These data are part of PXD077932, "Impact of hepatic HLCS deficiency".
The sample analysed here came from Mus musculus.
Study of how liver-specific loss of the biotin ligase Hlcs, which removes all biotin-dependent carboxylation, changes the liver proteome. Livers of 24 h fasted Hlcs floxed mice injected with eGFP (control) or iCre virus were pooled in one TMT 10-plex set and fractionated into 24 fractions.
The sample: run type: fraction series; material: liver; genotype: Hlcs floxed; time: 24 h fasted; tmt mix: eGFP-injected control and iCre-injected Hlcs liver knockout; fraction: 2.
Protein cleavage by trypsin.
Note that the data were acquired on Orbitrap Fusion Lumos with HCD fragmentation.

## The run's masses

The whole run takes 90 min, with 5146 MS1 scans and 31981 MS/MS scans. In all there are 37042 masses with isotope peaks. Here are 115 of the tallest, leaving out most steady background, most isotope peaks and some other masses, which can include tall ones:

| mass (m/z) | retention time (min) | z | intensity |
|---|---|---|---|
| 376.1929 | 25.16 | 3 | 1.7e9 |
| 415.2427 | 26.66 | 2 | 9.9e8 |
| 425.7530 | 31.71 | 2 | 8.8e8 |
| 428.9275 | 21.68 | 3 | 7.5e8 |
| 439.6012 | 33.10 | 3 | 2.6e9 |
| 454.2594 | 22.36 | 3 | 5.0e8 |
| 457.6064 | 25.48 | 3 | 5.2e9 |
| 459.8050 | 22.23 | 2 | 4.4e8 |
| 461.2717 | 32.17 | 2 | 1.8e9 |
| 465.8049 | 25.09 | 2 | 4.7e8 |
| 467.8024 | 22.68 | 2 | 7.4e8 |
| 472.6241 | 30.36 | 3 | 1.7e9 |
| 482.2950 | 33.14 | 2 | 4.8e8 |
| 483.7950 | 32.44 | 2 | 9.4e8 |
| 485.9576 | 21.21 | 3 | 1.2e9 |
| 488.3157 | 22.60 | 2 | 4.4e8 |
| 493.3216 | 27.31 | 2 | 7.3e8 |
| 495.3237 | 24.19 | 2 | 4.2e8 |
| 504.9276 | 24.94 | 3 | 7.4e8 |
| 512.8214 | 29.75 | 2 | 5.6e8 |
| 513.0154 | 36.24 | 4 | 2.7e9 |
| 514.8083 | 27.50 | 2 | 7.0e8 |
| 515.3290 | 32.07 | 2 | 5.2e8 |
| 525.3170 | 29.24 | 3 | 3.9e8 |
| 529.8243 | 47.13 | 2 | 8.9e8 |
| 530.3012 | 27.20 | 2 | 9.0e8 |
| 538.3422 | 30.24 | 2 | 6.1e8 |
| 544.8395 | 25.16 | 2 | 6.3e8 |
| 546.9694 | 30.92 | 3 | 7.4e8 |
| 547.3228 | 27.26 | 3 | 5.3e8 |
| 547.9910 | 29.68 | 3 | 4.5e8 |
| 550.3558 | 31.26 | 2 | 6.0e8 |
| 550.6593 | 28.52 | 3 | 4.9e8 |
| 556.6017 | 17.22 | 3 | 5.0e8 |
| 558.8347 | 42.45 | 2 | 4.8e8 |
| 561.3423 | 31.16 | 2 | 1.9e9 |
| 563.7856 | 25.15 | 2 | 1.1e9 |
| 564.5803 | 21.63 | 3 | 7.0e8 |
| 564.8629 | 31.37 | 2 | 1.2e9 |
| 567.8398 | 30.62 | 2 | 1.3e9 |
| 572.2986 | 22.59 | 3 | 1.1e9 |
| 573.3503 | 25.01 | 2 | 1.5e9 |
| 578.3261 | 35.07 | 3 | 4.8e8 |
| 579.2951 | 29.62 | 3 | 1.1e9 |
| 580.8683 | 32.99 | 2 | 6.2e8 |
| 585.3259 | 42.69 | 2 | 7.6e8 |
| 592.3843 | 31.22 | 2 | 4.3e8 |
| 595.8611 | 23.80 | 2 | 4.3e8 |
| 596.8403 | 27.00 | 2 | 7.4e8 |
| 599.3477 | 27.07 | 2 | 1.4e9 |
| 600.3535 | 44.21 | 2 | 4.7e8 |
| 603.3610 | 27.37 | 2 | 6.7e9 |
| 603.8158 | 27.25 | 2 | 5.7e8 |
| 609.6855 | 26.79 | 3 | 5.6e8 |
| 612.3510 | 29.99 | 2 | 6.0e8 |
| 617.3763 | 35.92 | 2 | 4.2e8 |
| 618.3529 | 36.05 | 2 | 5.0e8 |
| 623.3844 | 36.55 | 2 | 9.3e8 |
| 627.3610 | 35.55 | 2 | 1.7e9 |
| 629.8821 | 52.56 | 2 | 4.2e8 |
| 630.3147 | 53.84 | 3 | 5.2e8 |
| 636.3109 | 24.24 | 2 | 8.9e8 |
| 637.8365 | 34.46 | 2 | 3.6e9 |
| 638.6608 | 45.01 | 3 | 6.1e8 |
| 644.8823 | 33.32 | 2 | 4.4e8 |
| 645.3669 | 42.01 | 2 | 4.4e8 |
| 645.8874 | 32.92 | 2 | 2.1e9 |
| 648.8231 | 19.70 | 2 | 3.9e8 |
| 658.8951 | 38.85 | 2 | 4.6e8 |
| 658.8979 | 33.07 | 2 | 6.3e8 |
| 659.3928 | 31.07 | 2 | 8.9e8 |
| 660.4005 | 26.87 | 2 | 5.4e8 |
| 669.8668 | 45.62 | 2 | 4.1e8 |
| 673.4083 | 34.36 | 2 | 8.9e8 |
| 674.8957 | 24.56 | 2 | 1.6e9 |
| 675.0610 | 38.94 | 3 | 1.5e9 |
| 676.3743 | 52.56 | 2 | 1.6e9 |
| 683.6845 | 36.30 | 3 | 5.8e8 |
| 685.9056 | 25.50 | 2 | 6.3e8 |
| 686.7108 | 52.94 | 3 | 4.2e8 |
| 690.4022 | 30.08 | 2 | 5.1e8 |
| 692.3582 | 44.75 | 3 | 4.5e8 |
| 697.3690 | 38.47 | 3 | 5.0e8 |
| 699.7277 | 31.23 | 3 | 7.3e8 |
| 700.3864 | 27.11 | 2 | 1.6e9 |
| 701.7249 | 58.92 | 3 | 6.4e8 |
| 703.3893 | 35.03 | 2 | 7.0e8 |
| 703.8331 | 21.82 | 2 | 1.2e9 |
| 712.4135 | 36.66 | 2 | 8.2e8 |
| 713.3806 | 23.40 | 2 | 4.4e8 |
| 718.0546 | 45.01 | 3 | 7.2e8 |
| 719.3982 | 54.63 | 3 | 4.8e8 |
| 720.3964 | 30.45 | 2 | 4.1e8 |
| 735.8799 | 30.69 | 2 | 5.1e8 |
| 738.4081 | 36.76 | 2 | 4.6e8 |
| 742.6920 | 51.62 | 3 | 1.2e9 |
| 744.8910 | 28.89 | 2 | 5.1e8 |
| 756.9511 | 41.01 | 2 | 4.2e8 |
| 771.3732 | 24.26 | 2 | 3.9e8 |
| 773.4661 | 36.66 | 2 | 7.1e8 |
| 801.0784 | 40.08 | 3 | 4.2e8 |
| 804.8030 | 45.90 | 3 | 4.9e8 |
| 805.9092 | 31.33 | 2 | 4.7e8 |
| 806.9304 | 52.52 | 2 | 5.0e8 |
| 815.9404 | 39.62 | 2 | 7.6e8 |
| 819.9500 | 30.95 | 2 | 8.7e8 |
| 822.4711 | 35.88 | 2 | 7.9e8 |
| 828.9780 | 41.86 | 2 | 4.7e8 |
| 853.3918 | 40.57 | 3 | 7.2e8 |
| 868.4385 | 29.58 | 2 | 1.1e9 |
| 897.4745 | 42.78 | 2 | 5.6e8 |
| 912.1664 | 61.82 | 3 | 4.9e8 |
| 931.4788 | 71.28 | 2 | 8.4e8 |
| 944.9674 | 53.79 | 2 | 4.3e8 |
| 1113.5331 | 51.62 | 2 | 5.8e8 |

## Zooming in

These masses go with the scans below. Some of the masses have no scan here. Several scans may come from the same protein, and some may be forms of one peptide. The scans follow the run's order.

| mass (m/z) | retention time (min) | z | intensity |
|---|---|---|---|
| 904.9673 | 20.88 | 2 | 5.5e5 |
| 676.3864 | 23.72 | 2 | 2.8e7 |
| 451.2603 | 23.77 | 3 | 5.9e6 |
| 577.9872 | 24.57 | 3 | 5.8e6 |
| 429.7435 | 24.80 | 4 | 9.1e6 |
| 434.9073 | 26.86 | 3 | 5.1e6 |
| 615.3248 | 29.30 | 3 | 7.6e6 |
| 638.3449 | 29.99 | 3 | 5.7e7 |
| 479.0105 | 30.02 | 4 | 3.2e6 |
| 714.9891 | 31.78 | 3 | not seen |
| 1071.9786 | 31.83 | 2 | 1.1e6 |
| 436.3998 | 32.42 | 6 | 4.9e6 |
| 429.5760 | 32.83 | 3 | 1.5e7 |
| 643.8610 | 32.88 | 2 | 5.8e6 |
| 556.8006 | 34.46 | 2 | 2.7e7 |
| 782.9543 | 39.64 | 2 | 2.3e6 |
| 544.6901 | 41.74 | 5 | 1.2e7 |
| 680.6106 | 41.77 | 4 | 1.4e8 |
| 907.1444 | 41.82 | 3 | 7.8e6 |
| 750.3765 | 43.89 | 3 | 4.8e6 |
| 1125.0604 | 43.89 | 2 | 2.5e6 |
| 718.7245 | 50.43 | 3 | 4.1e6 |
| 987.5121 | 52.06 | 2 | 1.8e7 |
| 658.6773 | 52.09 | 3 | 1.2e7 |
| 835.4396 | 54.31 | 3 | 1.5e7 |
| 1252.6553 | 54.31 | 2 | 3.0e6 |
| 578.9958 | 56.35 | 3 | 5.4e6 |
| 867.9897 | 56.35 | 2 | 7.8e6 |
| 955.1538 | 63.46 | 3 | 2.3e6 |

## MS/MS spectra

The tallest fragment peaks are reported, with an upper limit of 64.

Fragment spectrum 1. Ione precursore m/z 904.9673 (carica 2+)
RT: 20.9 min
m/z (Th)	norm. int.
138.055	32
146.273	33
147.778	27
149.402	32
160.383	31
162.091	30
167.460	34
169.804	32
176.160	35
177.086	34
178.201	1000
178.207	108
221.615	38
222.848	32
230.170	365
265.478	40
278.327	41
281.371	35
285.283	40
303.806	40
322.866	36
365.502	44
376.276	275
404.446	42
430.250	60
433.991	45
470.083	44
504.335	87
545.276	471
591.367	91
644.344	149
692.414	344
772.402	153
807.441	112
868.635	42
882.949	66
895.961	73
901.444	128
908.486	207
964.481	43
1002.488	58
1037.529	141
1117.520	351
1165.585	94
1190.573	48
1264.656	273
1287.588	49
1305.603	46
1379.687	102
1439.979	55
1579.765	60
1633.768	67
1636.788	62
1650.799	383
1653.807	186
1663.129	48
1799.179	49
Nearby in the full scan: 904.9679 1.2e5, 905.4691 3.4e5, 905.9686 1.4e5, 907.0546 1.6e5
Match: (tmt)-AEDVQETDTSQK(tmt) - secure
Annotation:
- b3, 545.276
- intact tag, 230.170
- b8, 1117.520
- y4, 692.414
- y1, 376.276
- y9, 1264.656
- y6, 908.486
- b5, 772.402
- b4, 644.344
- y7, 1037.529
- b6, 901.444
- y5, 807.441
- y10, 1379.687
- y8, 1165.585
- y3, 591.367
- y2, 504.335
- p-H2O++, 895.961
- b2, 430.250
- b7, 1002.488
- b10-H2O, 1287.588
- b10, 1305.603

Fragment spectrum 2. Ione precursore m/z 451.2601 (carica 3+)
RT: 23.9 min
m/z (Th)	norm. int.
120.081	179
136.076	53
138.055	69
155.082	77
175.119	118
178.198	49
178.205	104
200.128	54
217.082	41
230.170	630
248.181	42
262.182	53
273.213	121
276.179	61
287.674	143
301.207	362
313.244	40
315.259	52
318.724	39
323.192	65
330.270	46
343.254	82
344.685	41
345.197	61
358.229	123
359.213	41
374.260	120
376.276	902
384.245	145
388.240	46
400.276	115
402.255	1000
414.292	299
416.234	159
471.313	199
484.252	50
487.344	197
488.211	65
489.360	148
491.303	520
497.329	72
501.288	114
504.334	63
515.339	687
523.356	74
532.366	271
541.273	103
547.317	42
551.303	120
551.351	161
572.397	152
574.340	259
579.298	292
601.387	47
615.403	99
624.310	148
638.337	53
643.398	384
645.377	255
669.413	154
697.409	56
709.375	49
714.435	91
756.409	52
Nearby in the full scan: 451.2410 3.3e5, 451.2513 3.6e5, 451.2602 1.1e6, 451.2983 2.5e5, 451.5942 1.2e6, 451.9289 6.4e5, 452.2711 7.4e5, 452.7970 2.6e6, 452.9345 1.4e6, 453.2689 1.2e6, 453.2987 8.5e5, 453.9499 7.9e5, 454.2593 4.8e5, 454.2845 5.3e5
Match: (tmt)-ATLQAM(ox)DK(tmt) - secure
Annotation:
- b2, 402.255
- y1, 376.276
- b3, 515.339
- intact tag, 230.170
- y2, 491.303
- b4, 643.398
- b1, 301.207
- y3-CH4SO, 574.340
- y4-CH4SO, 645.377
- a3, 487.344
- b2-H2O, 384.245
- a1, 273.213
- a2, 374.260
- a4, 615.403
- b5, 714.435
- b3-H2O, 497.329
- b5-NH3, 697.409
- y3, 638.337
- y4, 709.375

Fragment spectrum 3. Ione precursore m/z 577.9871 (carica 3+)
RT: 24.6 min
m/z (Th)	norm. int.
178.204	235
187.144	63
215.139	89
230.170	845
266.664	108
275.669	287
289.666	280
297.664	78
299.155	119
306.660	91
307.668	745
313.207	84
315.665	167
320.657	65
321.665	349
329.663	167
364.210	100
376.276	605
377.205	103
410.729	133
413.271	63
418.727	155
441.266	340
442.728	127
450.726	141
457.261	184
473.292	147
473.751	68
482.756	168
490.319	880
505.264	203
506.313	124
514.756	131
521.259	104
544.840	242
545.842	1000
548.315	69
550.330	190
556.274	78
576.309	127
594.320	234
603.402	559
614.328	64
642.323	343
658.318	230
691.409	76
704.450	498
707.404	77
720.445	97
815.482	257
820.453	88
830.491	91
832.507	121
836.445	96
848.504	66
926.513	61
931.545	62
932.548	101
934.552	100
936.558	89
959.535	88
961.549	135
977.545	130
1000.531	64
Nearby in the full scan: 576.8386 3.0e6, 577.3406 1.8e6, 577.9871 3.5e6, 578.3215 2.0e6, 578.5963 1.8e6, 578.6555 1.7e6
Match: (tmt)-M(ox)QH(ox)LEQTLNK(tmt) - uncertain
Annotation:
- y2, 490.319
- intact tag, 230.170
- y1, 376.276
- y3, 603.402
- y4, 704.450
- b2-CH4SO, 441.266
- y5-NH3, 815.482
- b3-CH4SO, 594.320
- b3, 658.318
- b2, 505.264
- b3++, 329.663
- y2-NH3, 473.292
- b5++, 450.726
- y6, 961.549
- b6++, 514.756
- y5, 832.507
- b1, 377.205
- b5-CH4SO, 836.445
- b7-H2O++, 556.274
- b4-CH4SO, 707.404
- b3-H2O++, 320.657

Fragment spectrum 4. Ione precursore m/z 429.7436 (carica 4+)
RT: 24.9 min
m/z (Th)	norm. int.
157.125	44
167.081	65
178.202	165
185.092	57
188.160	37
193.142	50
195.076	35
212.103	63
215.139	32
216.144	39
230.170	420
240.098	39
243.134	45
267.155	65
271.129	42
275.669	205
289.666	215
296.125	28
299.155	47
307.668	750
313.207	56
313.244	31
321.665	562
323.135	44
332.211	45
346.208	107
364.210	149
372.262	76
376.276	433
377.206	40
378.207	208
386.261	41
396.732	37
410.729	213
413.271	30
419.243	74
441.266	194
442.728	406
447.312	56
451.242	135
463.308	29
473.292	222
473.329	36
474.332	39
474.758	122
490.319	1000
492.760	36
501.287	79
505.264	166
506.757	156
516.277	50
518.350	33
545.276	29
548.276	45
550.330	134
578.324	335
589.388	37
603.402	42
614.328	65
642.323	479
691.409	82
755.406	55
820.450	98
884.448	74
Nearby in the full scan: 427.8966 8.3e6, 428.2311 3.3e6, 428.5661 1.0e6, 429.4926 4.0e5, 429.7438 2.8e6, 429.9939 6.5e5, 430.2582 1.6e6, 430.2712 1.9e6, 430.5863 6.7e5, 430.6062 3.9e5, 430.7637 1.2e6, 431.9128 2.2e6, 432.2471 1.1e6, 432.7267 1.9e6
Match: (tmt)-M(ox)QHLEQTLNK(tmt) - secure
Annotation:
- y2, 490.319
- b3++, 321.665
- b3, 642.323
- y1, 376.276
- intact tag, 230.170
- b5++, 442.728
- b3-CH4SO, 578.324
- y2-NH3, 473.292
- b4++, 378.207
- b2-CH4SO, 441.266
- b2, 505.264
- b6++, 506.757
- b5-CH4SO, 820.450
- b4-CH4SO, 691.409
- b5, 884.448
- a3, 614.328
- b4, 755.406
- b7-H2O++, 548.276
- internal-LE, 243.134
- y3, 603.402
- b1, 377.206
- internal-TL, 215.139

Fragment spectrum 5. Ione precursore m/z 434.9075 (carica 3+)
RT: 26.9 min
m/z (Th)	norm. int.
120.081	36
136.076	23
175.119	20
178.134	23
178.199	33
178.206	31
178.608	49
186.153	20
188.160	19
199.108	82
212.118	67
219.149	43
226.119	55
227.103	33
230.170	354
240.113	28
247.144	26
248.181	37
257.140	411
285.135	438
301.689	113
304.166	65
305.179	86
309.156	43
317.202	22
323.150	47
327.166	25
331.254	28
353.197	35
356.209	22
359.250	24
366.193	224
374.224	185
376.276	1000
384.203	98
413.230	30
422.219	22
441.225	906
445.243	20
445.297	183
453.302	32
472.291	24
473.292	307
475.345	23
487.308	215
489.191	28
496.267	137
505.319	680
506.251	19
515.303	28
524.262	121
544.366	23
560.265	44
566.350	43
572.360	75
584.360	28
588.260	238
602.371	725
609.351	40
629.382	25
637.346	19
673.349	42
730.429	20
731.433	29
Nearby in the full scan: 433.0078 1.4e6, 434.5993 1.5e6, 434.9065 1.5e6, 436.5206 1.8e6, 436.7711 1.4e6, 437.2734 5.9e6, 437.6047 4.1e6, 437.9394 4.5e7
Match: HFVGM(ox)LPEK(tmt) - secure
Annotation:
- y1, 376.276
- b4, 441.225
- y3, 602.371
- y2, 505.319
- b2, 285.135
- a2, 257.140
- intact tag, 230.170
- b5, 588.260
- b3-H2O, 366.193
- y2-H2O, 487.308
- b5-CH4SO, 524.262
- y3++, 301.689
- b3, 384.203
- internal-PE-CO, 199.108
- internal-FVG, 304.166
- a5, 560.265
- internal-FV-CO, 219.149
- imm. F, 120.081
- internal-PE, 227.103
- a4, 413.230
- y3-H2O, 584.360
- internal-FV, 247.144
- y1-NH3, 359.250
- a3, 356.209
- b6-CH4SO, 637.346

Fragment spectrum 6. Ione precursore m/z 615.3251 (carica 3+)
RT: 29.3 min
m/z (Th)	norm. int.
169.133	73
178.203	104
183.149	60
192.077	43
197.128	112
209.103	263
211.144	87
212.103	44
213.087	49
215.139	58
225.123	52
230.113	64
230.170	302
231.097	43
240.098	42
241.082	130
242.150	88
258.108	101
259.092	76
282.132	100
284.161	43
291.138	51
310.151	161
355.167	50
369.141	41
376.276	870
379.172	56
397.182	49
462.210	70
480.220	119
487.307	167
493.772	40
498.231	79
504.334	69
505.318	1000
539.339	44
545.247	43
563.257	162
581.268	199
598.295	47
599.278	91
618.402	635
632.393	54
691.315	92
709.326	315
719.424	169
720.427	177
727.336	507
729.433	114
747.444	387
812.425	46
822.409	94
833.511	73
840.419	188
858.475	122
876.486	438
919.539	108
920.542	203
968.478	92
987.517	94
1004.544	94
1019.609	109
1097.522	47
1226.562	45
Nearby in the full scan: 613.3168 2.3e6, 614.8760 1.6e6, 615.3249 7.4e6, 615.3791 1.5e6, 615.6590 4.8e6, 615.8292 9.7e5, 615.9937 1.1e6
Match: AHTSTTQLQEELEK(tmt) - secure
Annotation:
- y2, 505.318
- y1, 376.276
- y3, 618.402
- b7, 727.336
- y5, 876.486
- y4, 747.444
- b7-H2O, 709.326
- intact tag, 230.170
- b2, 209.103
- b6-H2O, 581.268
- b8, 840.419
- y2-H2O, 487.307
- b3, 310.151
- internal-EE-H2O, 241.082
- y5-H2O, 858.475
- b5-H2O, 480.220
- y4-H2O, 729.433
- internal-QE, 258.108
- y6, 1004.544
- b8-H2O, 822.409
- y6-NH3, 987.517
- b9, 968.478
- b6, 599.278
- internal-QL, 242.150
- b5, 498.231
- internal-EE, 259.092
- internal-TQ, 230.113
- b4-H2O, 379.172
- b6-H2O++, 291.138
- b7-H2O++, 355.167
- b4, 397.182
- b10, 1097.522
- a8, 812.425
- b11, 1226.562
- internal-TQ-H2O, 212.103
- internal-EE-CO, 231.097
- internal-QE-H2O, 240.098
- y6-H2O++, 493.772

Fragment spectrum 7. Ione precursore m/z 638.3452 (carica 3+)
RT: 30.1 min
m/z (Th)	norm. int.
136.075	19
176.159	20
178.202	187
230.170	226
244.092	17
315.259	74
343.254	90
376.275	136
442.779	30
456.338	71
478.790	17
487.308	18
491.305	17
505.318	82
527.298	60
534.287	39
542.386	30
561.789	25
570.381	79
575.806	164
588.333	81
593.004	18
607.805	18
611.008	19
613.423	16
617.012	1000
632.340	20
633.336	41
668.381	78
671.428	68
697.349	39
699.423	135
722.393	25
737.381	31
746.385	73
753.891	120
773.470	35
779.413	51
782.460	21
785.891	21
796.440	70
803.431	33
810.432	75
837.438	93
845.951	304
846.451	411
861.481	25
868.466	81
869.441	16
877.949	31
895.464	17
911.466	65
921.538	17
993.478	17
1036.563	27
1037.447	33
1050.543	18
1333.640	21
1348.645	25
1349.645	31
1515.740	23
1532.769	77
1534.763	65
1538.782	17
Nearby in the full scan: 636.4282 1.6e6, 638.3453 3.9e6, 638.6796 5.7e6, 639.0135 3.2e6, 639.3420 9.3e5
Match: (tmt)-ILNEM(ox)RDQYEK(tmt) - secure
Annotation:
- p-CH4SO+++, 617.012
- b5, 846.451
- intact tag, 230.170
- y7-CH4SO++, 575.806
- y1, 376.275
- b4, 699.423
- y10-CH4SO++, 753.891
- b1, 343.254
- y2, 505.318
- b3, 570.381
- y3, 668.381
- a1, 315.259
- b2, 456.338
- y4, 796.440
- a4, 671.428
- y5, 911.466
- y4-NH3, 779.413
- y6++, 534.287
- a3, 542.386
- b5-CH4SO, 782.460
- y10++, 785.891
- p-H2O+++, 632.340
- imm. Y, 136.075
- y6-NH3, 1050.543
- y7++, 607.805
- y2-H2O, 487.308

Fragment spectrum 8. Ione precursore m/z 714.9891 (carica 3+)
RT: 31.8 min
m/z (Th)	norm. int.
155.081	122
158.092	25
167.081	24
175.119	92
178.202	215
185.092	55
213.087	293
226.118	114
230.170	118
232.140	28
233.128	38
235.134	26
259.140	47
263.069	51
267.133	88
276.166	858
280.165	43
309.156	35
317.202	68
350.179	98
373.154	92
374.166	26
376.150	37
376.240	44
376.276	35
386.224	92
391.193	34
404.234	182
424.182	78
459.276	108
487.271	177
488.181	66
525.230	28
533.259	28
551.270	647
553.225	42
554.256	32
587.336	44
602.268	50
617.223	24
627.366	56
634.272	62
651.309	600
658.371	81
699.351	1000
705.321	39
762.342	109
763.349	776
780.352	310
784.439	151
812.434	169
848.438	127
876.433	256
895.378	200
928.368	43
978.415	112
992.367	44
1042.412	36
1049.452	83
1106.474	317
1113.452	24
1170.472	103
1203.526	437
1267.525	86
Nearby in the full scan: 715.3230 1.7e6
Match: (tmt)-SSM(ox)PDLPGAM(ox)DEPYDTR - secure
Annotation:
- b5-CH4SO, 699.351
- y2, 276.166
- b5, 763.349
- b3, 551.270
- y5, 651.309
- y11-CH4SO, 1203.526
- y10-CH4SO, 1106.474
- y6, 780.352
- internal-PD, 213.087
- b6, 876.433
- y7, 895.378
- b2, 404.234
- b3-CH4SO, 487.271
- b6-CH4SO, 812.434
- a6, 848.438
- internal-PG, 155.081
- intact tag, 230.170
- internal-PGA, 226.118
- y8-CH4SO, 978.415
- y6-H2O, 762.342
- y10, 1170.472
- y1, 175.119
- internal-PGAM(ox), 373.154
- b2-H2O, 386.224
- y11, 1267.525
- y9-CH4SO, 1049.452
- b1, 317.202
- internal-PGAM(ox)D, 488.181
- y11++, 634.272
- internal-PD-CO, 185.092
- internal-M(ox)D, 263.069
- y11-CH4SO++, 602.268
- y2-NH3, 259.140
- a2, 376.240
- internal-PYD, 376.150
- y8, 1042.412
- y3, 391.193
- y4, 554.256
- b3-H2O, 533.259
- y3-NH3, 374.166
- y1-NH3, 158.092
- y9, 1113.452
- internal-PGAM(ox)DE, 617.223

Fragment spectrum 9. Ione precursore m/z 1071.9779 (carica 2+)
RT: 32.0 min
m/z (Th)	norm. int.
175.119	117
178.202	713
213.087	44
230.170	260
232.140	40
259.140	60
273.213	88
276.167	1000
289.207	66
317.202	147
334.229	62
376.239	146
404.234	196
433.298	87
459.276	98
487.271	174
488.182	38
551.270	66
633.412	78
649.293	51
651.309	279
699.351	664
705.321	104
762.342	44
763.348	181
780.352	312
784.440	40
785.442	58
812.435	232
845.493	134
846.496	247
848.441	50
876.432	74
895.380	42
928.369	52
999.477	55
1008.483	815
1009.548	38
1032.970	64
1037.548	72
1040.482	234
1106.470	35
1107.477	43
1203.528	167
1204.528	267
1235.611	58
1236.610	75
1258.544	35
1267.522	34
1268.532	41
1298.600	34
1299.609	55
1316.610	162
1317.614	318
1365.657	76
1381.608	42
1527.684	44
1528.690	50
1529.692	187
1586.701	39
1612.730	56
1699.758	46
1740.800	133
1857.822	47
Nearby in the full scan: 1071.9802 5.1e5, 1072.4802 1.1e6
Same neutral mass as scan 8, in a different charge state and at about the same time. Recurring here: scan 8's b5, b6, y1, y2, y5, y6, y7 and y11.
Match: (tmt)-SSM(ox)PDLPGAM(ox)DEPYDTR - secure
Annotation:
- y2, 276.167
- b5-CH4SO, 699.351
- y6, 780.352
- y5, 651.309
- intact tag, 230.170
- b6-CH4SO, 812.435
- b2, 404.234
- b5, 763.348
- b3-CH4SO, 487.271
- y11-CH4SO, 1203.528
- y12-CH4SO, 1316.610
- b1, 317.202
- a2, 376.239
- y1, 175.119
- b6, 876.432
- b9-CH4SO, 1037.548
- b3, 551.270
- a1, 289.207
- y2-NH3, 259.140
- b11-CH4SO, 1299.609
- y14-CH4SO, 1528.690
- a6, 848.441
- y6-H2O, 762.342
- y10-CH4SO isotope, 1107.477
- y7, 895.380
- y11 isotope, 1268.532
- internal-PGAM(ox)D, 488.182
- y10-CH4SO, 1106.470
- y11, 1267.522

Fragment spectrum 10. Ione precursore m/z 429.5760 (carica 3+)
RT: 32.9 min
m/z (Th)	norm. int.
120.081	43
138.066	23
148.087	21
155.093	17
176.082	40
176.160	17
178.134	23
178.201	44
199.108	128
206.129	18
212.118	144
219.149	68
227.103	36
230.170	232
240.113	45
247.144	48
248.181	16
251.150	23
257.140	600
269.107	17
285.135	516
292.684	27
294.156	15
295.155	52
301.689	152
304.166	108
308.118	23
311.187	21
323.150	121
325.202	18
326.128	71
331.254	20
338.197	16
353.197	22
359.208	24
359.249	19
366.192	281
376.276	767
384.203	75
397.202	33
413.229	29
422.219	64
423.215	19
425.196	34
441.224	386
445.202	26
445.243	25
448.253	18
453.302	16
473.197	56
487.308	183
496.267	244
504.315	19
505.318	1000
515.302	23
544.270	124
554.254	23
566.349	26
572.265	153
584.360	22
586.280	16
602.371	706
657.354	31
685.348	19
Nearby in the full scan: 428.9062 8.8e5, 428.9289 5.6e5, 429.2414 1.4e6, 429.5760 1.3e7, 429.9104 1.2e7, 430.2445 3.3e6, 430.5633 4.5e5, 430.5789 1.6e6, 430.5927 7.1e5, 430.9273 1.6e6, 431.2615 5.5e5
Compared with scan 5, this peptide measures about 15.99 Da lighter. Shared peaks include scan 5's b2, b3, b4, y1, y2, y3 and y3++. Moved by the same mass: scan 5's b5 to 572.265.
Match: HFVGMLPEK(tmt) - secure
Annotation:
- y2, 505.318
- y1, 376.276
- y3, 602.371
- a2, 257.140
- b2, 285.135
- b4, 441.224
- b3-H2O, 366.192
- intact tag, 230.170
- y2-H2O, 487.308
- b5, 572.265
- y3++, 301.689
- internal-PE-CO, 199.108
- a5, 544.270
- internal-FVG, 304.166
- b3, 384.203
- internal-FV-CO, 219.149
- internal-FV, 247.144
- imm. F, 120.081
- internal-PE, 227.103
- a6, 657.354
- a4, 413.229
- y3-H2O++, 292.684
- b5-H2O, 554.254
- y3-H2O, 584.360
- y1-NH3, 359.249
- b4-H2O, 423.215
- b6, 685.348

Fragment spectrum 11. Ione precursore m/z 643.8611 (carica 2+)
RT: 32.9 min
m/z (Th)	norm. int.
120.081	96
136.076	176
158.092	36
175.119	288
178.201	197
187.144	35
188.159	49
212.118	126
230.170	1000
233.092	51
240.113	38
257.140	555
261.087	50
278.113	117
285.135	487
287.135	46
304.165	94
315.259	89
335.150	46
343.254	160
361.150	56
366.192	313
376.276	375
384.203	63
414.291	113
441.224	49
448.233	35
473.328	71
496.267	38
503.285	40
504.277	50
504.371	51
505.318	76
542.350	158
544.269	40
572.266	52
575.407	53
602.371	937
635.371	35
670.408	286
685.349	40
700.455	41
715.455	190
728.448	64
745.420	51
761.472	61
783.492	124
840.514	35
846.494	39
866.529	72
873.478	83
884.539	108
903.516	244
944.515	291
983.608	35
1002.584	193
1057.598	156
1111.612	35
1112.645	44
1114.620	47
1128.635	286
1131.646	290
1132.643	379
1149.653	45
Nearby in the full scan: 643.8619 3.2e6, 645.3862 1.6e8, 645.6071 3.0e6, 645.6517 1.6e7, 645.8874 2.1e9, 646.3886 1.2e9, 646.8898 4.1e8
Same neutral mass as scan 10, in a different charge state and at about the same time. Recurring here: scan 10's b2, b3, b4, b5, b6, y1, y2 and y3.
Match: HFVGMLPEK(tmt) - secure
Annotation:
- intact tag, 230.170
- y3, 602.371
- a2, 257.140
- b2, 285.135
- y8-H2O isotope, 1132.643
- y1, 376.276
- b3-H2O, 366.192
- y8-H2O, 1131.646
- y6, 903.516
- y7, 1002.584
- y4, 715.455
- imm. F, 120.081
- internal-FVG, 304.165
- y2, 505.318
- b3, 384.203
- b5, 572.266
- b4, 441.224
- y8, 1149.653
- a5, 544.269
- b6, 685.349
- y5, 846.494

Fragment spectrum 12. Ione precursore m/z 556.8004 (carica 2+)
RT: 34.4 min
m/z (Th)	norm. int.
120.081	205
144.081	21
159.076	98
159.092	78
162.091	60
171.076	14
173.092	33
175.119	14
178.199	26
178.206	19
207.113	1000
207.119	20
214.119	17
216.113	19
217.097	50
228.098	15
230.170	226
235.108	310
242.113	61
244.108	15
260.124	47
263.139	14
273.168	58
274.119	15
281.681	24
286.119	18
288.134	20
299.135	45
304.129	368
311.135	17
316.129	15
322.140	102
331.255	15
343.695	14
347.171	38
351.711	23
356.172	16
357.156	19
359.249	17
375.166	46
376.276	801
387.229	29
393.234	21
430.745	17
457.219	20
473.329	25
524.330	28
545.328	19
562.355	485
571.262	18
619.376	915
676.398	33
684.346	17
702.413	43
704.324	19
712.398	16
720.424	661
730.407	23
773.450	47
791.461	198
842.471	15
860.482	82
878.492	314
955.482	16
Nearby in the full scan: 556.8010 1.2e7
Match: SFSATGWK(tmt) - secure
Annotation:
- a2, 207.113
- y3, 619.376
- y1, 376.276
- y4, 720.424
- y2, 562.355
- b3-H2O, 304.129
- y6, 878.492
- b2, 235.108
- intact tag, 230.170
- imm. F, 120.081
- y5, 791.461
- b3, 322.140
- internal-SA, 159.076
- y6-H2O, 860.482
- imm. W, 159.092
- internal-SAT-H2O, 242.113
- b2-H2O, 217.097
- y5-H2O, 773.450
- internal-SAT, 260.124
- b4-H2O, 375.166
- y4-H2O, 702.413
- internal-AT, 173.092
- y5-H2O++, 387.229
- y4-H2O++, 351.711
- internal-GW-CO, 216.113
- y2-NH3, 545.328
- y6-H2O++, 430.745
- y1-NH3, 359.249
- internal-GW, 244.108

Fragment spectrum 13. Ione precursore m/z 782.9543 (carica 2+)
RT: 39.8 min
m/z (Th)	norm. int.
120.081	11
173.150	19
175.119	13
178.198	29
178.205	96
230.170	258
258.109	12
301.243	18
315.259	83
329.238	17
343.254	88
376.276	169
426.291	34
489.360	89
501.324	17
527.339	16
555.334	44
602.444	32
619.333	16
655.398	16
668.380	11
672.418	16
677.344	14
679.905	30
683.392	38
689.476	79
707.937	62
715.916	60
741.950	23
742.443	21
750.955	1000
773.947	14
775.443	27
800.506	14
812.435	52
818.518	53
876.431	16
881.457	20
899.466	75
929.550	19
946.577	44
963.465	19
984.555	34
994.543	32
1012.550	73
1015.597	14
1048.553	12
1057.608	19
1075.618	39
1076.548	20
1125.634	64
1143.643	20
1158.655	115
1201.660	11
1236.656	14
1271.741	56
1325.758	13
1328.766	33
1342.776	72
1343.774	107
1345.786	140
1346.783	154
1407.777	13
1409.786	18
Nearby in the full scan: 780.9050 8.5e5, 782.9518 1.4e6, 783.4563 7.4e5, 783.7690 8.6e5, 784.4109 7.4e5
Match: (tmt)-LM(ox)EQESILK(tmt) - secure
Annotation:
- p-CH4SO++, 750.955
- intact tag, 230.170
- y1, 376.276
- y8-CH4SO, 1158.655
- y2, 489.360
- b1, 343.254
- a1, 315.259
- y4, 689.476
- b6-CH4SO, 899.466
- b7-CH4SO, 1012.550
- b8-CH4SO, 1125.634
- y5, 818.518
- b5-CH4SO, 812.435
- y6, 946.577
- b3-CH4SO, 555.334
- y7, 1075.618
- b4-CH4SO, 683.392
- b2-CH4SO, 426.291
- y3, 602.444
- b7, 1076.548
- y6-NH3, 929.550
- y7-H2O, 1057.608
- b6, 963.465
- b5, 876.431
- b3, 619.333
- y5-H2O, 800.506
- p-H2O++, 773.947
- a7, 1048.553

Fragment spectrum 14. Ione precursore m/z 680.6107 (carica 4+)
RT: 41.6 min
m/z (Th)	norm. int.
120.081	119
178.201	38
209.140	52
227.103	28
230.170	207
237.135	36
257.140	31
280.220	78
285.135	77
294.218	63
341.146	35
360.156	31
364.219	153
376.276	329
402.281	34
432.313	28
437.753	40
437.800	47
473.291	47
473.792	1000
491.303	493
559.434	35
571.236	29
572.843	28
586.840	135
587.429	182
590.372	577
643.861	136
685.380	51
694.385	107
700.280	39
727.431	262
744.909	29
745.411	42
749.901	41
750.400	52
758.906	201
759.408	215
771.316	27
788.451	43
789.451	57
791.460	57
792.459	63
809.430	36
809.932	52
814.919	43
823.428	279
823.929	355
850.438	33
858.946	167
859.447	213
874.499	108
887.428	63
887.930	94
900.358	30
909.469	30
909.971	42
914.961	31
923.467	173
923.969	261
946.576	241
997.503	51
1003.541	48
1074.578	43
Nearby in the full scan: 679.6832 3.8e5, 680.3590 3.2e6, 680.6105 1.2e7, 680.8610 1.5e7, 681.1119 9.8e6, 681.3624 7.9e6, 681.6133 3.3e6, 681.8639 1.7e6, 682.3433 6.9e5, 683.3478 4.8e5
Match: (tmt)-K(tmt)PFDPENTEEAEFHVDK(tmt) - secure
Annotation:
- b4++, 473.792
- y3, 590.372
- y2, 491.303
- b10++ isotope, 823.929
- y1, 376.276
- b10++, 823.428
- y4, 727.431
- b12++ isotope, 923.969
- b4, 946.576
- b9++ isotope, 759.408
- b11++ isotope, 859.447
- intact tag, 230.170
- b9++, 758.906
- b1, 587.429
- b12++, 923.467
- b11++, 858.946
- y4++, 364.219
- b7++, 643.861
- b6++, 586.840
- imm. F, 120.081
- y5, 874.499
- b8++, 694.385
- y13++ isotope, 887.930
- internal-FH, 285.135
- y13++, 887.428
- b1++, 294.218
- b9-NH3++, 750.400
- internal-HV-CO, 209.140
- b8-H2O++, 685.380
- y6, 1003.541
- y2-H2O, 473.291
- b10-NH3++, 814.919
- y7, 1074.578
- b9-H2O++, 749.901
- y5++, 437.753
- internal-PENTEE, 700.280
- internal-HV, 237.135
- internal-PEN, 341.146
- a1, 559.434
- b11-NH3++, 850.438
- b12-NH3++, 914.961
- internal-FH-CO, 257.140
- internal-PFD, 360.156
- internal-PENTE, 571.236
- internal-PE, 227.103

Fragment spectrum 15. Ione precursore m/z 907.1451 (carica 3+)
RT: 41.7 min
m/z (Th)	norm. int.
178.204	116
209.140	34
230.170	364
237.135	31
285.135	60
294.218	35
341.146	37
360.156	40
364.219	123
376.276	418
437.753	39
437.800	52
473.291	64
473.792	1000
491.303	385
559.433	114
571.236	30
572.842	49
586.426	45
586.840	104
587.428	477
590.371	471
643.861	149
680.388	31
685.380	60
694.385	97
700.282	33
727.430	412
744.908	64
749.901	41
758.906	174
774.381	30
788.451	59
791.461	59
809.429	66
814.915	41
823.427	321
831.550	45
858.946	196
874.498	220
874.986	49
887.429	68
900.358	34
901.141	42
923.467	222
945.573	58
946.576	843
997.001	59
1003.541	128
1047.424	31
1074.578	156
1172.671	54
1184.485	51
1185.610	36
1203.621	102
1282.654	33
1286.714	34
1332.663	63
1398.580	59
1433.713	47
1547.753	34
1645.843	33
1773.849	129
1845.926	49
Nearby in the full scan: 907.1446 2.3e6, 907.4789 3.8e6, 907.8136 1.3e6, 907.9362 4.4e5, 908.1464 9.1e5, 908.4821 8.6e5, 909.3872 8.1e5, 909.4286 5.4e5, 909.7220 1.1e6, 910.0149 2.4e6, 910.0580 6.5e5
The same neutral mass as scan 14, at another charge and at about the same time. Shared peaks include that scan's y3, y4, y4++, y5, y5++, y6, y7 and y13++.
Match: (tmt)-K(tmt)PFDPENTEEAEFHVDK(tmt) - secure
Annotation:
- b4++, 473.792
- b4, 946.576
- b1, 587.428
- y3, 590.371
- y1, 376.276
- y4, 727.430
- y2, 491.303
- intact tag, 230.170
- b10++, 823.427
- b12++, 923.467
- y5, 874.498
- b11++, 858.946
- b9++, 758.906
- y7, 1074.578
- b7++, 643.861
- y13, 1773.849
- y6, 1003.541
- y4++, 364.219
- a1, 559.433
- b6++, 586.840
- y8, 1203.621
- b8++, 694.385
- y13++, 887.429
- y2-H2O, 473.291
- y9, 1332.663
- b8-H2O++, 685.380
- internal-FH, 285.135
- b13++, 997.001
- b6, 1172.671
- b12, 1845.926
- y10, 1433.713
- b3, 831.550
- p-H2O+++, 901.141
- b9-H2O++, 749.901
- b10-NH3++, 814.915
- internal-PFD, 360.156
- y5++, 437.753
- internal-PEN, 341.146
- y8-H2O, 1185.610
- b1++, 294.218
- b7, 1286.714
- internal-HV-CO, 209.140
- y11, 1547.753
- internal-PENTEE, 700.282
- b10, 1645.843
- internal-HV, 237.135
- y11++, 774.381
- internal-PENTE, 571.236

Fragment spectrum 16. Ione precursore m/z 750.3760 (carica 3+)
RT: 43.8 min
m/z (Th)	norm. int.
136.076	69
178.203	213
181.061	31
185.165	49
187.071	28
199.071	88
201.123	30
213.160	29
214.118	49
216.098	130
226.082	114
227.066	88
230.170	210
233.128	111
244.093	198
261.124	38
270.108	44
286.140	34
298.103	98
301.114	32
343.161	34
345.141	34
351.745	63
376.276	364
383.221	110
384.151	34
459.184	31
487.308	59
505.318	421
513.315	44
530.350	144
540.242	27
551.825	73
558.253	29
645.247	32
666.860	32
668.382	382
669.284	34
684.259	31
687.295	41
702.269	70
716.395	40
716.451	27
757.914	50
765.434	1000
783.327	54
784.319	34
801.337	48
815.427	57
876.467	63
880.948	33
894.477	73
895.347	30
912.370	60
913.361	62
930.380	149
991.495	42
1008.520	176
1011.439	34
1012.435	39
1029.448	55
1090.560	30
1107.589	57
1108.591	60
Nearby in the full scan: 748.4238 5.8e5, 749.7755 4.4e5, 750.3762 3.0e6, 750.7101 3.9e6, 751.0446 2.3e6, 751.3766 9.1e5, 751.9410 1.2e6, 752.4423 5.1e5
Match: NETGGGEGVEVLVNEPYEK(tmt) - secure
Annotation:
- y4, 765.434
- y2, 505.318
- y3, 668.382
- y1, 376.276
- intact tag, 230.170
- b2, 244.093
- y6, 1008.520
- b10, 930.380
- a2, 216.098
- b2-H2O, 226.082
- internal-PY-CO, 233.128
- y4++, 383.221
- b2-NH3, 227.066
- y5, 894.477
- b8, 702.269
- imm. Y, 136.076
- y5-H2O, 876.467
- b10-NH3, 913.361
- y7 isotope, 1108.591
- b10-H2O, 912.370
- y2-H2O, 487.308
- y7, 1107.589
- b11, 1029.448
- b9-H2O, 783.327
- internal-VL-CO, 185.165
- internal-VN, 214.118
- b9, 801.337
- y6-NH3, 991.495
- b11-H2O isotope, 1012.435
- internal-PY, 261.124
- internal-VNE, 343.161
- b4-H2O, 384.151
- internal-EGV, 286.140
- b3, 345.141
- b11-H2O, 1011.439
- b7, 645.247
- internal-GGGE, 301.114
- b8-H2O, 684.259
- b5, 459.184
- y7-NH3, 1090.560
- internal-VL, 213.160
- internal-GE, 187.071

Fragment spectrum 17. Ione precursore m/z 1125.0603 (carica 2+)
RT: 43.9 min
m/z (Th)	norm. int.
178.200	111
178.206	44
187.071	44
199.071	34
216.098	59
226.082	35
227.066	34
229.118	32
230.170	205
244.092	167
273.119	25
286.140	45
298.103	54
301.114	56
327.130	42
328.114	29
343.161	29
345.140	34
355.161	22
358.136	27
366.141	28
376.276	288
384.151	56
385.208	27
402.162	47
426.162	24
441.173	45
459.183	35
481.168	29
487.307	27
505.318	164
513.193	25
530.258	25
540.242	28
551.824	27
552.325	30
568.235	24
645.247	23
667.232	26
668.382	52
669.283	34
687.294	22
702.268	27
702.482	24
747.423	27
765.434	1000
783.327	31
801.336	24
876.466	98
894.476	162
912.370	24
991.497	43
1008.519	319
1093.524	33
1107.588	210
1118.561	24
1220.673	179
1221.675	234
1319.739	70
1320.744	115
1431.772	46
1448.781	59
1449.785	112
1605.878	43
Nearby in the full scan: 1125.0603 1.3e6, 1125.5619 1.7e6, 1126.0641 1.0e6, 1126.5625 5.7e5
The same neutral mass as scan 16, in a different charge state and at about the same time. The peaks in common include scan 16's b9, y1, y2, y3, y4, y5, y6 and y7.
Match: NETGGGEGVEVLVNEPYEK(tmt) - secure
Annotation:
- y4, 765.434
- y6, 1008.519
- y1, 376.276
- y8 isotope, 1221.675
- y7, 1107.588
- intact tag, 230.170
- y8, 1220.673
- b2, 244.092
- y2, 505.318
- y5, 894.476
- y5-H2O, 876.466
- y9, 1319.739
- y10, 1448.781
- a2, 216.098
- internal-GGGE, 301.114
- b4-H2O, 384.151
- y3, 668.382
- b4, 402.162
- b5-H2O, 441.173
- internal-EGV, 286.140
- internal-GE, 187.071
- y6-NH3, 991.497
- b3-H2O, 327.130
- b2-H2O, 226.082
- b5, 459.183
- b3, 345.140
- b2-NH3, 227.066
- internal-VE, 229.118
- b9-H2O, 783.327
- internal-VNE, 343.161
- b3-NH3, 328.114
- b8, 702.268
- internal-GVEV, 385.208
- y4-H2O, 747.423
- y2-H2O, 487.307
- internal-TGGG, 273.119
- b10-H2O, 912.370
- b9, 801.336
- b7, 645.247

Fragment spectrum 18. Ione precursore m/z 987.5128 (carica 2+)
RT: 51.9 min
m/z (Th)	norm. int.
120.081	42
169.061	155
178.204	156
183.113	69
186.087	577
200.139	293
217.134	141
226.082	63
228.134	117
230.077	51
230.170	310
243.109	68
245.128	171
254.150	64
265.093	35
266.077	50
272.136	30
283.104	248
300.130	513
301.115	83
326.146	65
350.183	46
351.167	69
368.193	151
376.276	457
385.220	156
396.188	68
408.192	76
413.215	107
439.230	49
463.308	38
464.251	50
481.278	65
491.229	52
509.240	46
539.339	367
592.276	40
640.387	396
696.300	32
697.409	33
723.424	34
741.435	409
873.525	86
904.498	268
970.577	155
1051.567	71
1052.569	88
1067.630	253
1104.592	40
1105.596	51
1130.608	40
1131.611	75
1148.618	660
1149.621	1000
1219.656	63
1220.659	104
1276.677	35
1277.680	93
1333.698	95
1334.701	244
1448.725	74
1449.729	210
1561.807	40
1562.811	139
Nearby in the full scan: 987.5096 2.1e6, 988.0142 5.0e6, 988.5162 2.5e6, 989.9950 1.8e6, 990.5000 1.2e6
Match: GQNILDGGAPFYTTYK(tmt) - secure
Annotation:
- y7, 1148.618
- b2, 186.087
- b3, 300.130
- y1, 376.276
- y4, 741.435
- y3, 640.387
- y2, 539.339
- intact tag, 230.170
- internal-NI-CO, 200.139
- y5, 904.498
- b3-NH3, 283.104
- internal-PF, 245.128
- a4, 385.220
- b2-NH3, 169.061
- internal-PF-CO, 217.134
- internal-NI, 228.134
- b4, 413.215
- y10, 1333.698
- y6 isotope, 1052.569
- internal-DGGA, 301.115
- internal-PFY, 408.192
- y11, 1448.725
- y6, 1051.567
- internal-QN, 243.109
- b4-NH3, 396.188
- y8, 1219.656
- internal-DGG, 230.077
- internal-PFYT, 509.240
- imm. F, 120.081
- y12, 1561.807
- y7-H2O, 1130.608
- y9, 1276.677
- y4-H2O, 723.424
- a3, 272.136

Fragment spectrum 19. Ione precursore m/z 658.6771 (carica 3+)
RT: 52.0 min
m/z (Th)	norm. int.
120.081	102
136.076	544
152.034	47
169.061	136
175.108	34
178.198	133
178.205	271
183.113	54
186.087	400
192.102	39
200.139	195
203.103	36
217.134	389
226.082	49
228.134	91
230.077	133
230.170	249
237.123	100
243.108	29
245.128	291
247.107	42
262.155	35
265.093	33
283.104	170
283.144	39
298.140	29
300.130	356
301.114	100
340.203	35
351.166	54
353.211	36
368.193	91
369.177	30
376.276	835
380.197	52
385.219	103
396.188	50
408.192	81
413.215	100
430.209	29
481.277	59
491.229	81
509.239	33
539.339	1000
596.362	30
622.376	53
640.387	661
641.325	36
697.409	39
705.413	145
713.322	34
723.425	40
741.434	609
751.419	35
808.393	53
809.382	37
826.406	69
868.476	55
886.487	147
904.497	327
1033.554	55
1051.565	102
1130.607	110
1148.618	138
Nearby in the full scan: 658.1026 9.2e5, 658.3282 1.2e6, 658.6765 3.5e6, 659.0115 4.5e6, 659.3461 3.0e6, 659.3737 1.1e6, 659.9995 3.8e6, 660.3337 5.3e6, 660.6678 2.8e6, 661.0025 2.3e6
Same neutral mass as scan 18, at another charge and at about the same time. Recurring here: scan 18's b4, y1, y2, y3, y4, y5, y6 and y7.
Match: GQNILDGGAPFYTTYK(tmt) - secure
Annotation:
- y2, 539.339
- y1, 376.276
- y3, 640.387
- y4, 741.434
- imm. Y, 136.076
- b2, 186.087
- internal-PF-CO, 217.134
- b3, 300.130
- y5, 904.497
- internal-PF, 245.128
- intact tag, 230.170
- internal-NI-CO, 200.139
- b3-NH3, 283.104
- y5-H2O, 886.487
- y7, 1148.618
- b2-NH3, 169.061
- internal-DGG, 230.077
- y7-H2O, 1130.607
- a4, 385.219
- imm. F, 120.081
- y6, 1051.565
- b4, 413.215
- internal-DGGA, 301.114
- internal-NI, 228.134
- internal-PFY, 408.192
- b9, 826.406
- y6-H2O, 1033.554
- b9-H2O, 808.393
- y3-H2O, 622.376
- b4-NH3, 396.188
- y4-H2O, 723.425
- b9-NH3, 809.382
- internal-TT, 203.103
- b6, 641.325
- internal-TT-CO, 175.108
- internal-PFYT, 509.239
- internal-QN, 243.108

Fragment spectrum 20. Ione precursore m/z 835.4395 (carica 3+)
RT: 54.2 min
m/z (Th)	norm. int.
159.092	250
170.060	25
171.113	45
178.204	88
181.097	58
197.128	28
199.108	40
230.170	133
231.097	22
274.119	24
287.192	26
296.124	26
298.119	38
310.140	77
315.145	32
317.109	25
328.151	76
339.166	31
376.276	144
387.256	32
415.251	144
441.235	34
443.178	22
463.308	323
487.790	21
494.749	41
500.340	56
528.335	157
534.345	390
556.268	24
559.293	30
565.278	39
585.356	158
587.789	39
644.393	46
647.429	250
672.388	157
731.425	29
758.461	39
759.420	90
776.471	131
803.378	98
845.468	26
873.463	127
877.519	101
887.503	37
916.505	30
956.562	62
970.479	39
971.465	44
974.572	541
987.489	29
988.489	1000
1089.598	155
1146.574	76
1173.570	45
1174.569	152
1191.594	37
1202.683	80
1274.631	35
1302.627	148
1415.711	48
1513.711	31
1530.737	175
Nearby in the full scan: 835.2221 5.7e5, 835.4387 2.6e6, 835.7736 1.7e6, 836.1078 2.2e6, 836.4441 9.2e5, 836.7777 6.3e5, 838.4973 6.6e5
Match: (tmt)-GQLGSSNDWQLDPTELASK(tmt) - secure
Annotation:
- b8, 988.489
- y7, 974.572
- y3, 534.345
- y2, 463.308
- y4, 647.429
- imm. W, 159.092
- b12, 1530.737
- b4, 585.356
- b3, 528.335
- b5, 672.388
- y8, 1089.598
- b9, 1174.569
- b10, 1302.627
- b2, 415.251
- y1, 376.276
- intact tag, 230.170
- y5, 776.471
- b7, 873.463
- y6, 877.519
- b6, 759.420
- y9, 1202.683
- internal-PTE-H2O, 310.140
- internal-PTE, 328.151
- a9, 1146.574
- y7-H2O, 956.562
- internal-PT-H2O, 181.097
- a3, 500.340
- b11, 1415.711
- a5, 644.393
- internal-LG, 171.113
- b8-NH3, 971.465
- internal-PT, 199.108
- y5-H2O, 758.461
- b8-H2O, 970.479
- a10, 1274.631
- internal-PTEL, 441.235
- a2, 387.256
- internal-WQ, 315.145
- b12-NH3, 1513.711
- a6, 731.425
- a7, 845.468
- b1, 287.192
- internal-SND, 317.109
- internal-TE, 231.097
- internal-DPTE, 443.178
- y7++, 487.790

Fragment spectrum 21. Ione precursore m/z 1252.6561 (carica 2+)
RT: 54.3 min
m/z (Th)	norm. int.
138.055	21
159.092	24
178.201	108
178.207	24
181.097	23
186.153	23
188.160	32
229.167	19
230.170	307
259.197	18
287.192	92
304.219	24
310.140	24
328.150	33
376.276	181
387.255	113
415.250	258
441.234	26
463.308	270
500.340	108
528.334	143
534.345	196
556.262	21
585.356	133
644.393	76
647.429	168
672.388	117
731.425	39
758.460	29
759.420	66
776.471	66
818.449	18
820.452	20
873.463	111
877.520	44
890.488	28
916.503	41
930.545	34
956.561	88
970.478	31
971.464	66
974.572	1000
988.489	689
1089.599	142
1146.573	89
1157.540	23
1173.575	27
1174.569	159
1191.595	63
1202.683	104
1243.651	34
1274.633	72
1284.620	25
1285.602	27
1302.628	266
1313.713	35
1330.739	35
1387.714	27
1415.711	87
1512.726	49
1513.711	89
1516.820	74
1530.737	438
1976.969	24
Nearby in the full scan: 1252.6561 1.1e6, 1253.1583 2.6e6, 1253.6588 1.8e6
Same neutral mass as scan 20, in a different charge state and at about the same time. Recurring here: scan 20's y2, y3, y4, y5, y6, y7, y8 and y9.
Match: (tmt)-GQLGSSNDWQLDPTELASK(tmt) - secure
Annotation:
- y7, 974.572
- b8, 988.489
- b12, 1530.737
- intact tag, 230.170
- y2, 463.308
- b10, 1302.628
- b2, 415.250
- y3, 534.345
- y1, 376.276
- y4, 647.429
- b9, 1174.569
- b3, 528.334
- y8, 1089.599
- b4, 585.356
- b5, 672.388
- a2, 387.255
- b7, 873.463
- a3, 500.340
- y9, 1202.683
- b1, 287.192
- b12-NH3, 1513.711
- a9, 1146.573
- y7-H2O, 956.561
- b11, 1415.711
- a5, 644.393
- y11, 1516.820
- a10, 1274.633
- b8-NH3, 971.464
- y5, 776.471
- b6, 759.420
- b12-H2O, 1512.726
- y6, 877.520
- a6, 731.425
- y10-NH3, 1313.713
- y10, 1330.739
- p-H2O++, 1243.651
- internal-PTE, 328.150
- b8-H2O, 970.478
- y5-H2O, 758.460
- a11, 1387.714
- b10-NH3, 1285.602
- internal-PTEL, 441.234
- b10-H2O, 1284.620
- internal-PTE-H2O, 310.140
- imm. W, 159.092
- y16, 1976.969
- b9-NH3, 1157.540
- a1, 259.197

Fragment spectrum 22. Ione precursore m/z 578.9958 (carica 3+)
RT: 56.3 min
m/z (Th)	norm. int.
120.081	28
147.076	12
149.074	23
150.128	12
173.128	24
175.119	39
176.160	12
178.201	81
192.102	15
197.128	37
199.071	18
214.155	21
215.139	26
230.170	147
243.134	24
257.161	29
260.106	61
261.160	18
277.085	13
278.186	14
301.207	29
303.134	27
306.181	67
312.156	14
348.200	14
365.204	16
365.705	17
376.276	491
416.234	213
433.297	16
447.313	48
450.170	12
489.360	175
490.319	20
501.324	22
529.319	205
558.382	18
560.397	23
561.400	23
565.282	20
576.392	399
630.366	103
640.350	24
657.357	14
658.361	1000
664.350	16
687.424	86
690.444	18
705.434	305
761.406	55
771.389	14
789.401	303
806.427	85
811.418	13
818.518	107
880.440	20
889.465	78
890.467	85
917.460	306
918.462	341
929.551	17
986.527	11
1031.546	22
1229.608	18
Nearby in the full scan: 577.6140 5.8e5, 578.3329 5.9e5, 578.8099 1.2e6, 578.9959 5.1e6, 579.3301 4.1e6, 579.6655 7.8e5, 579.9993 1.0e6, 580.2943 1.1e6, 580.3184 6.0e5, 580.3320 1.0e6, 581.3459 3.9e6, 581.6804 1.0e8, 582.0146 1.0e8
Match: (tmt)-ADLEMQIESLK(tmt) - secure
Annotation:
- b4, 658.361
- y1, 376.276
- y3, 576.392
- b6 isotope, 918.462
- b6, 917.460
- y4, 705.434
- b5, 789.401
- b2, 416.234
- b3, 529.319
- y2, 489.360
- intact tag, 230.170
- y5, 818.518
- a4, 630.366
- y4-H2O, 687.424
- a6 isotope, 890.467
- a6, 889.465
- internal-MQ, 260.106
- a5, 761.406
- b1, 301.207
- internal-LE-CO, 215.139
- internal-LE, 243.134
- b4-H2O, 640.350
- a3, 501.324
- y3-H2O, 558.382
- y6-NH3, 929.551
- b5-H2O, 771.389

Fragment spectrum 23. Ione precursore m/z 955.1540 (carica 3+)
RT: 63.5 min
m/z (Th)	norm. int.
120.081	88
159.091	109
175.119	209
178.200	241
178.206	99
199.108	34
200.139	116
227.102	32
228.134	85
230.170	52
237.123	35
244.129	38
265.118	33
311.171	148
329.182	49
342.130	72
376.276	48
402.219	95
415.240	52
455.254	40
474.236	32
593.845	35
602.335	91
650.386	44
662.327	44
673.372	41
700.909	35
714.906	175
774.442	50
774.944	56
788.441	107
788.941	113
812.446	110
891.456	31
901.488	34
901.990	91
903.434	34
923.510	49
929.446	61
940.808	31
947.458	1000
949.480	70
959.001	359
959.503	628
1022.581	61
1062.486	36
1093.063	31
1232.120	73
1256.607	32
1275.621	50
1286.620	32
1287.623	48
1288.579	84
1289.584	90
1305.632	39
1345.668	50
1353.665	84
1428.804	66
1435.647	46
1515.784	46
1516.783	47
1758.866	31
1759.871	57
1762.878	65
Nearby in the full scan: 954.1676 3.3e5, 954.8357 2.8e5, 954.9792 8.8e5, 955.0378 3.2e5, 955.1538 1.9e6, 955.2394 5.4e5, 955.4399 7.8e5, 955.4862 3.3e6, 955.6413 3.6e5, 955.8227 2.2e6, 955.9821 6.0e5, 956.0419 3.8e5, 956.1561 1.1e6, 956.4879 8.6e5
Match: (tmt)-GDTVARPLFLEFPEDPSTWSVDR - secure
Annotation:
- y8, 947.458
- b15++ isotope, 959.503
- b15++, 959.001
- y1, 175.119
- b11++, 714.906
- b12++ isotope, 788.941
- b6-NH3, 812.446
- imm. W, 159.091
- b12++, 788.441
- b2, 402.219
- b4, 602.335
- y11 isotope, 1289.584
- imm. F, 120.081
- y11, 1288.579
- internal-PED, 342.130
- p-NH3+++, 949.480
- b11, 1428.804
- b8-NH3, 1022.581
- y8-H2O, 929.446
- intact tag, 230.170
- b6++, 415.240
- y12, 1435.647
- b10++, 650.386
- y5, 662.327
- b5, 673.372
- b7-NH3++, 455.254
- y9, 1062.486
- b9++, 593.845
- b14++, 901.488
- internal-PE-CO, 199.108
- internal-PE, 227.102
- y8++, 474.236
- b18-NH3++, 1093.063

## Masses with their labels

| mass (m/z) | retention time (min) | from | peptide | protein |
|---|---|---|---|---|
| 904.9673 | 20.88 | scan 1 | (tmt)-AEDVQETDTSQK(tmt) | Serpina1b (or a close relative) |
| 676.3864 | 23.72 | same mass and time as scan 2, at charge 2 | (tmt)-ATLQAM(ox)DK(tmt) | Kyat1 |
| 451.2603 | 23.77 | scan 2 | (tmt)-ATLQAM(ox)DK(tmt) | Kyat1 |
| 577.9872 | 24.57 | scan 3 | (tmt)-M(ox)QH(ox)LEQTLNK(tmt) (uncertain) | Serpina1b (or a close relative), if the peptide is right |
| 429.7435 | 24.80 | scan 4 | (tmt)-M(ox)QHLEQTLNK(tmt) | Serpina1b (or a close relative) |
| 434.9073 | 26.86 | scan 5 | HFVGM(ox)LPEK(tmt) | Dstn |
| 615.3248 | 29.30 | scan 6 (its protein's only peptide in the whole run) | AHTSTTQLQEELEK(tmt) | Sec23ip (rests on one peptide) |
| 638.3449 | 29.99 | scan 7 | (tmt)-ILNEM(ox)RDQYEK(tmt) | KRT14 of Homo sapiens (or a close relative), a contaminant |
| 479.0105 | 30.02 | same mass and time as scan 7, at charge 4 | (tmt)-ILNEM(ox)RDQYEK(tmt) | KRT14 of Homo sapiens (or a close relative), a contaminant |
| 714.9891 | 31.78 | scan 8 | (tmt)-SSM(ox)PDLPGAM(ox)DEPYDTR | Kyat1 |
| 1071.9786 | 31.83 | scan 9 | (tmt)-SSM(ox)PDLPGAM(ox)DEPYDTR | Kyat1 |
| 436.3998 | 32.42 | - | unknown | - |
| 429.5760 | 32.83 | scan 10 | HFVGMLPEK(tmt) | Dstn |
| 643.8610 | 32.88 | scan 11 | HFVGMLPEK(tmt) | Dstn |
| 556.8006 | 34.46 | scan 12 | SFSATGWK(tmt) | Kyat1 |
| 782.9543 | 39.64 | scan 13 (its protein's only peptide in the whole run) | (tmt)-LM(ox)EQESILK(tmt) | Clec4g (rests on one peptide) |
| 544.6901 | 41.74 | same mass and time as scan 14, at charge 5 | (tmt)-K(tmt)PFDPENTEEAEFHVDK(tmt) | Serpina1b |
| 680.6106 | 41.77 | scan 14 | (tmt)-K(tmt)PFDPENTEEAEFHVDK(tmt) | Serpina1b |
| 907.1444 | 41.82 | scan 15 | (tmt)-K(tmt)PFDPENTEEAEFHVDK(tmt) | Serpina1b |
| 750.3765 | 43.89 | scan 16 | NETGGGEGVEVLVNEPYEK(tmt) | Pitpna |
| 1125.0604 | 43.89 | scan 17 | NETGGGEGVEVLVNEPYEK(tmt) | Pitpna |
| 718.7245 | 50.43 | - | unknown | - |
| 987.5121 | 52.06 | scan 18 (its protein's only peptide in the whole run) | GQNILDGGAPFYTTYK(tmt) | Amacr (rests on one peptide) |
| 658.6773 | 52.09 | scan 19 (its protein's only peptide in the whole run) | GQNILDGGAPFYTTYK(tmt) | Amacr (rests on one peptide) |
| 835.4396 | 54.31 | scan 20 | (tmt)-GQLGSSNDWQLDPTELASK(tmt) | Kyat1 |
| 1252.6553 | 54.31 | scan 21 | (tmt)-GQLGSSNDWQLDPTELASK(tmt) | Kyat1 |
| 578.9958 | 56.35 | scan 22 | (tmt)-ADLEMQIESLK(tmt) | KRT14 of Homo sapiens (or a close relative), a contaminant |
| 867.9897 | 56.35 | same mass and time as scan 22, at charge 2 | (tmt)-ADLEMQIESLK(tmt) | KRT14 of Homo sapiens (or a close relative), a contaminant |
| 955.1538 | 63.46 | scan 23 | (tmt)-GDTVARPLFLEFPEDPSTWSVDR | Gaa |

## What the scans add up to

- Scans 1, 4, 14 and 15: 3 peptides of Alpha-1-antitrypsin 1-2 (Serpina1b, P22599). These scans cover residues 24-35, 214-230 and 278-287 of its 413 residues. 2 of the peptides could also come from a close relative. Scan 3 may belong here too.
- Scans 2, 8, 9, 12, 20 and 21: 4 peptides of Kynurenine--oxoglutarate transaminase 1 (Kyat1, Q8BTY1). These scans cover residues 152-170, 248-255, 349-365 and 406-413 of its 424 residues.
- Scans 7 and 22: 2 peptides of Keratin, type I cytoskeletal 14 (KRT14, P02533, Homo sapiens), a common contaminant. These scans cover residues 233-243 and 283-293 of its 472 residues. Each could also come from a close relative.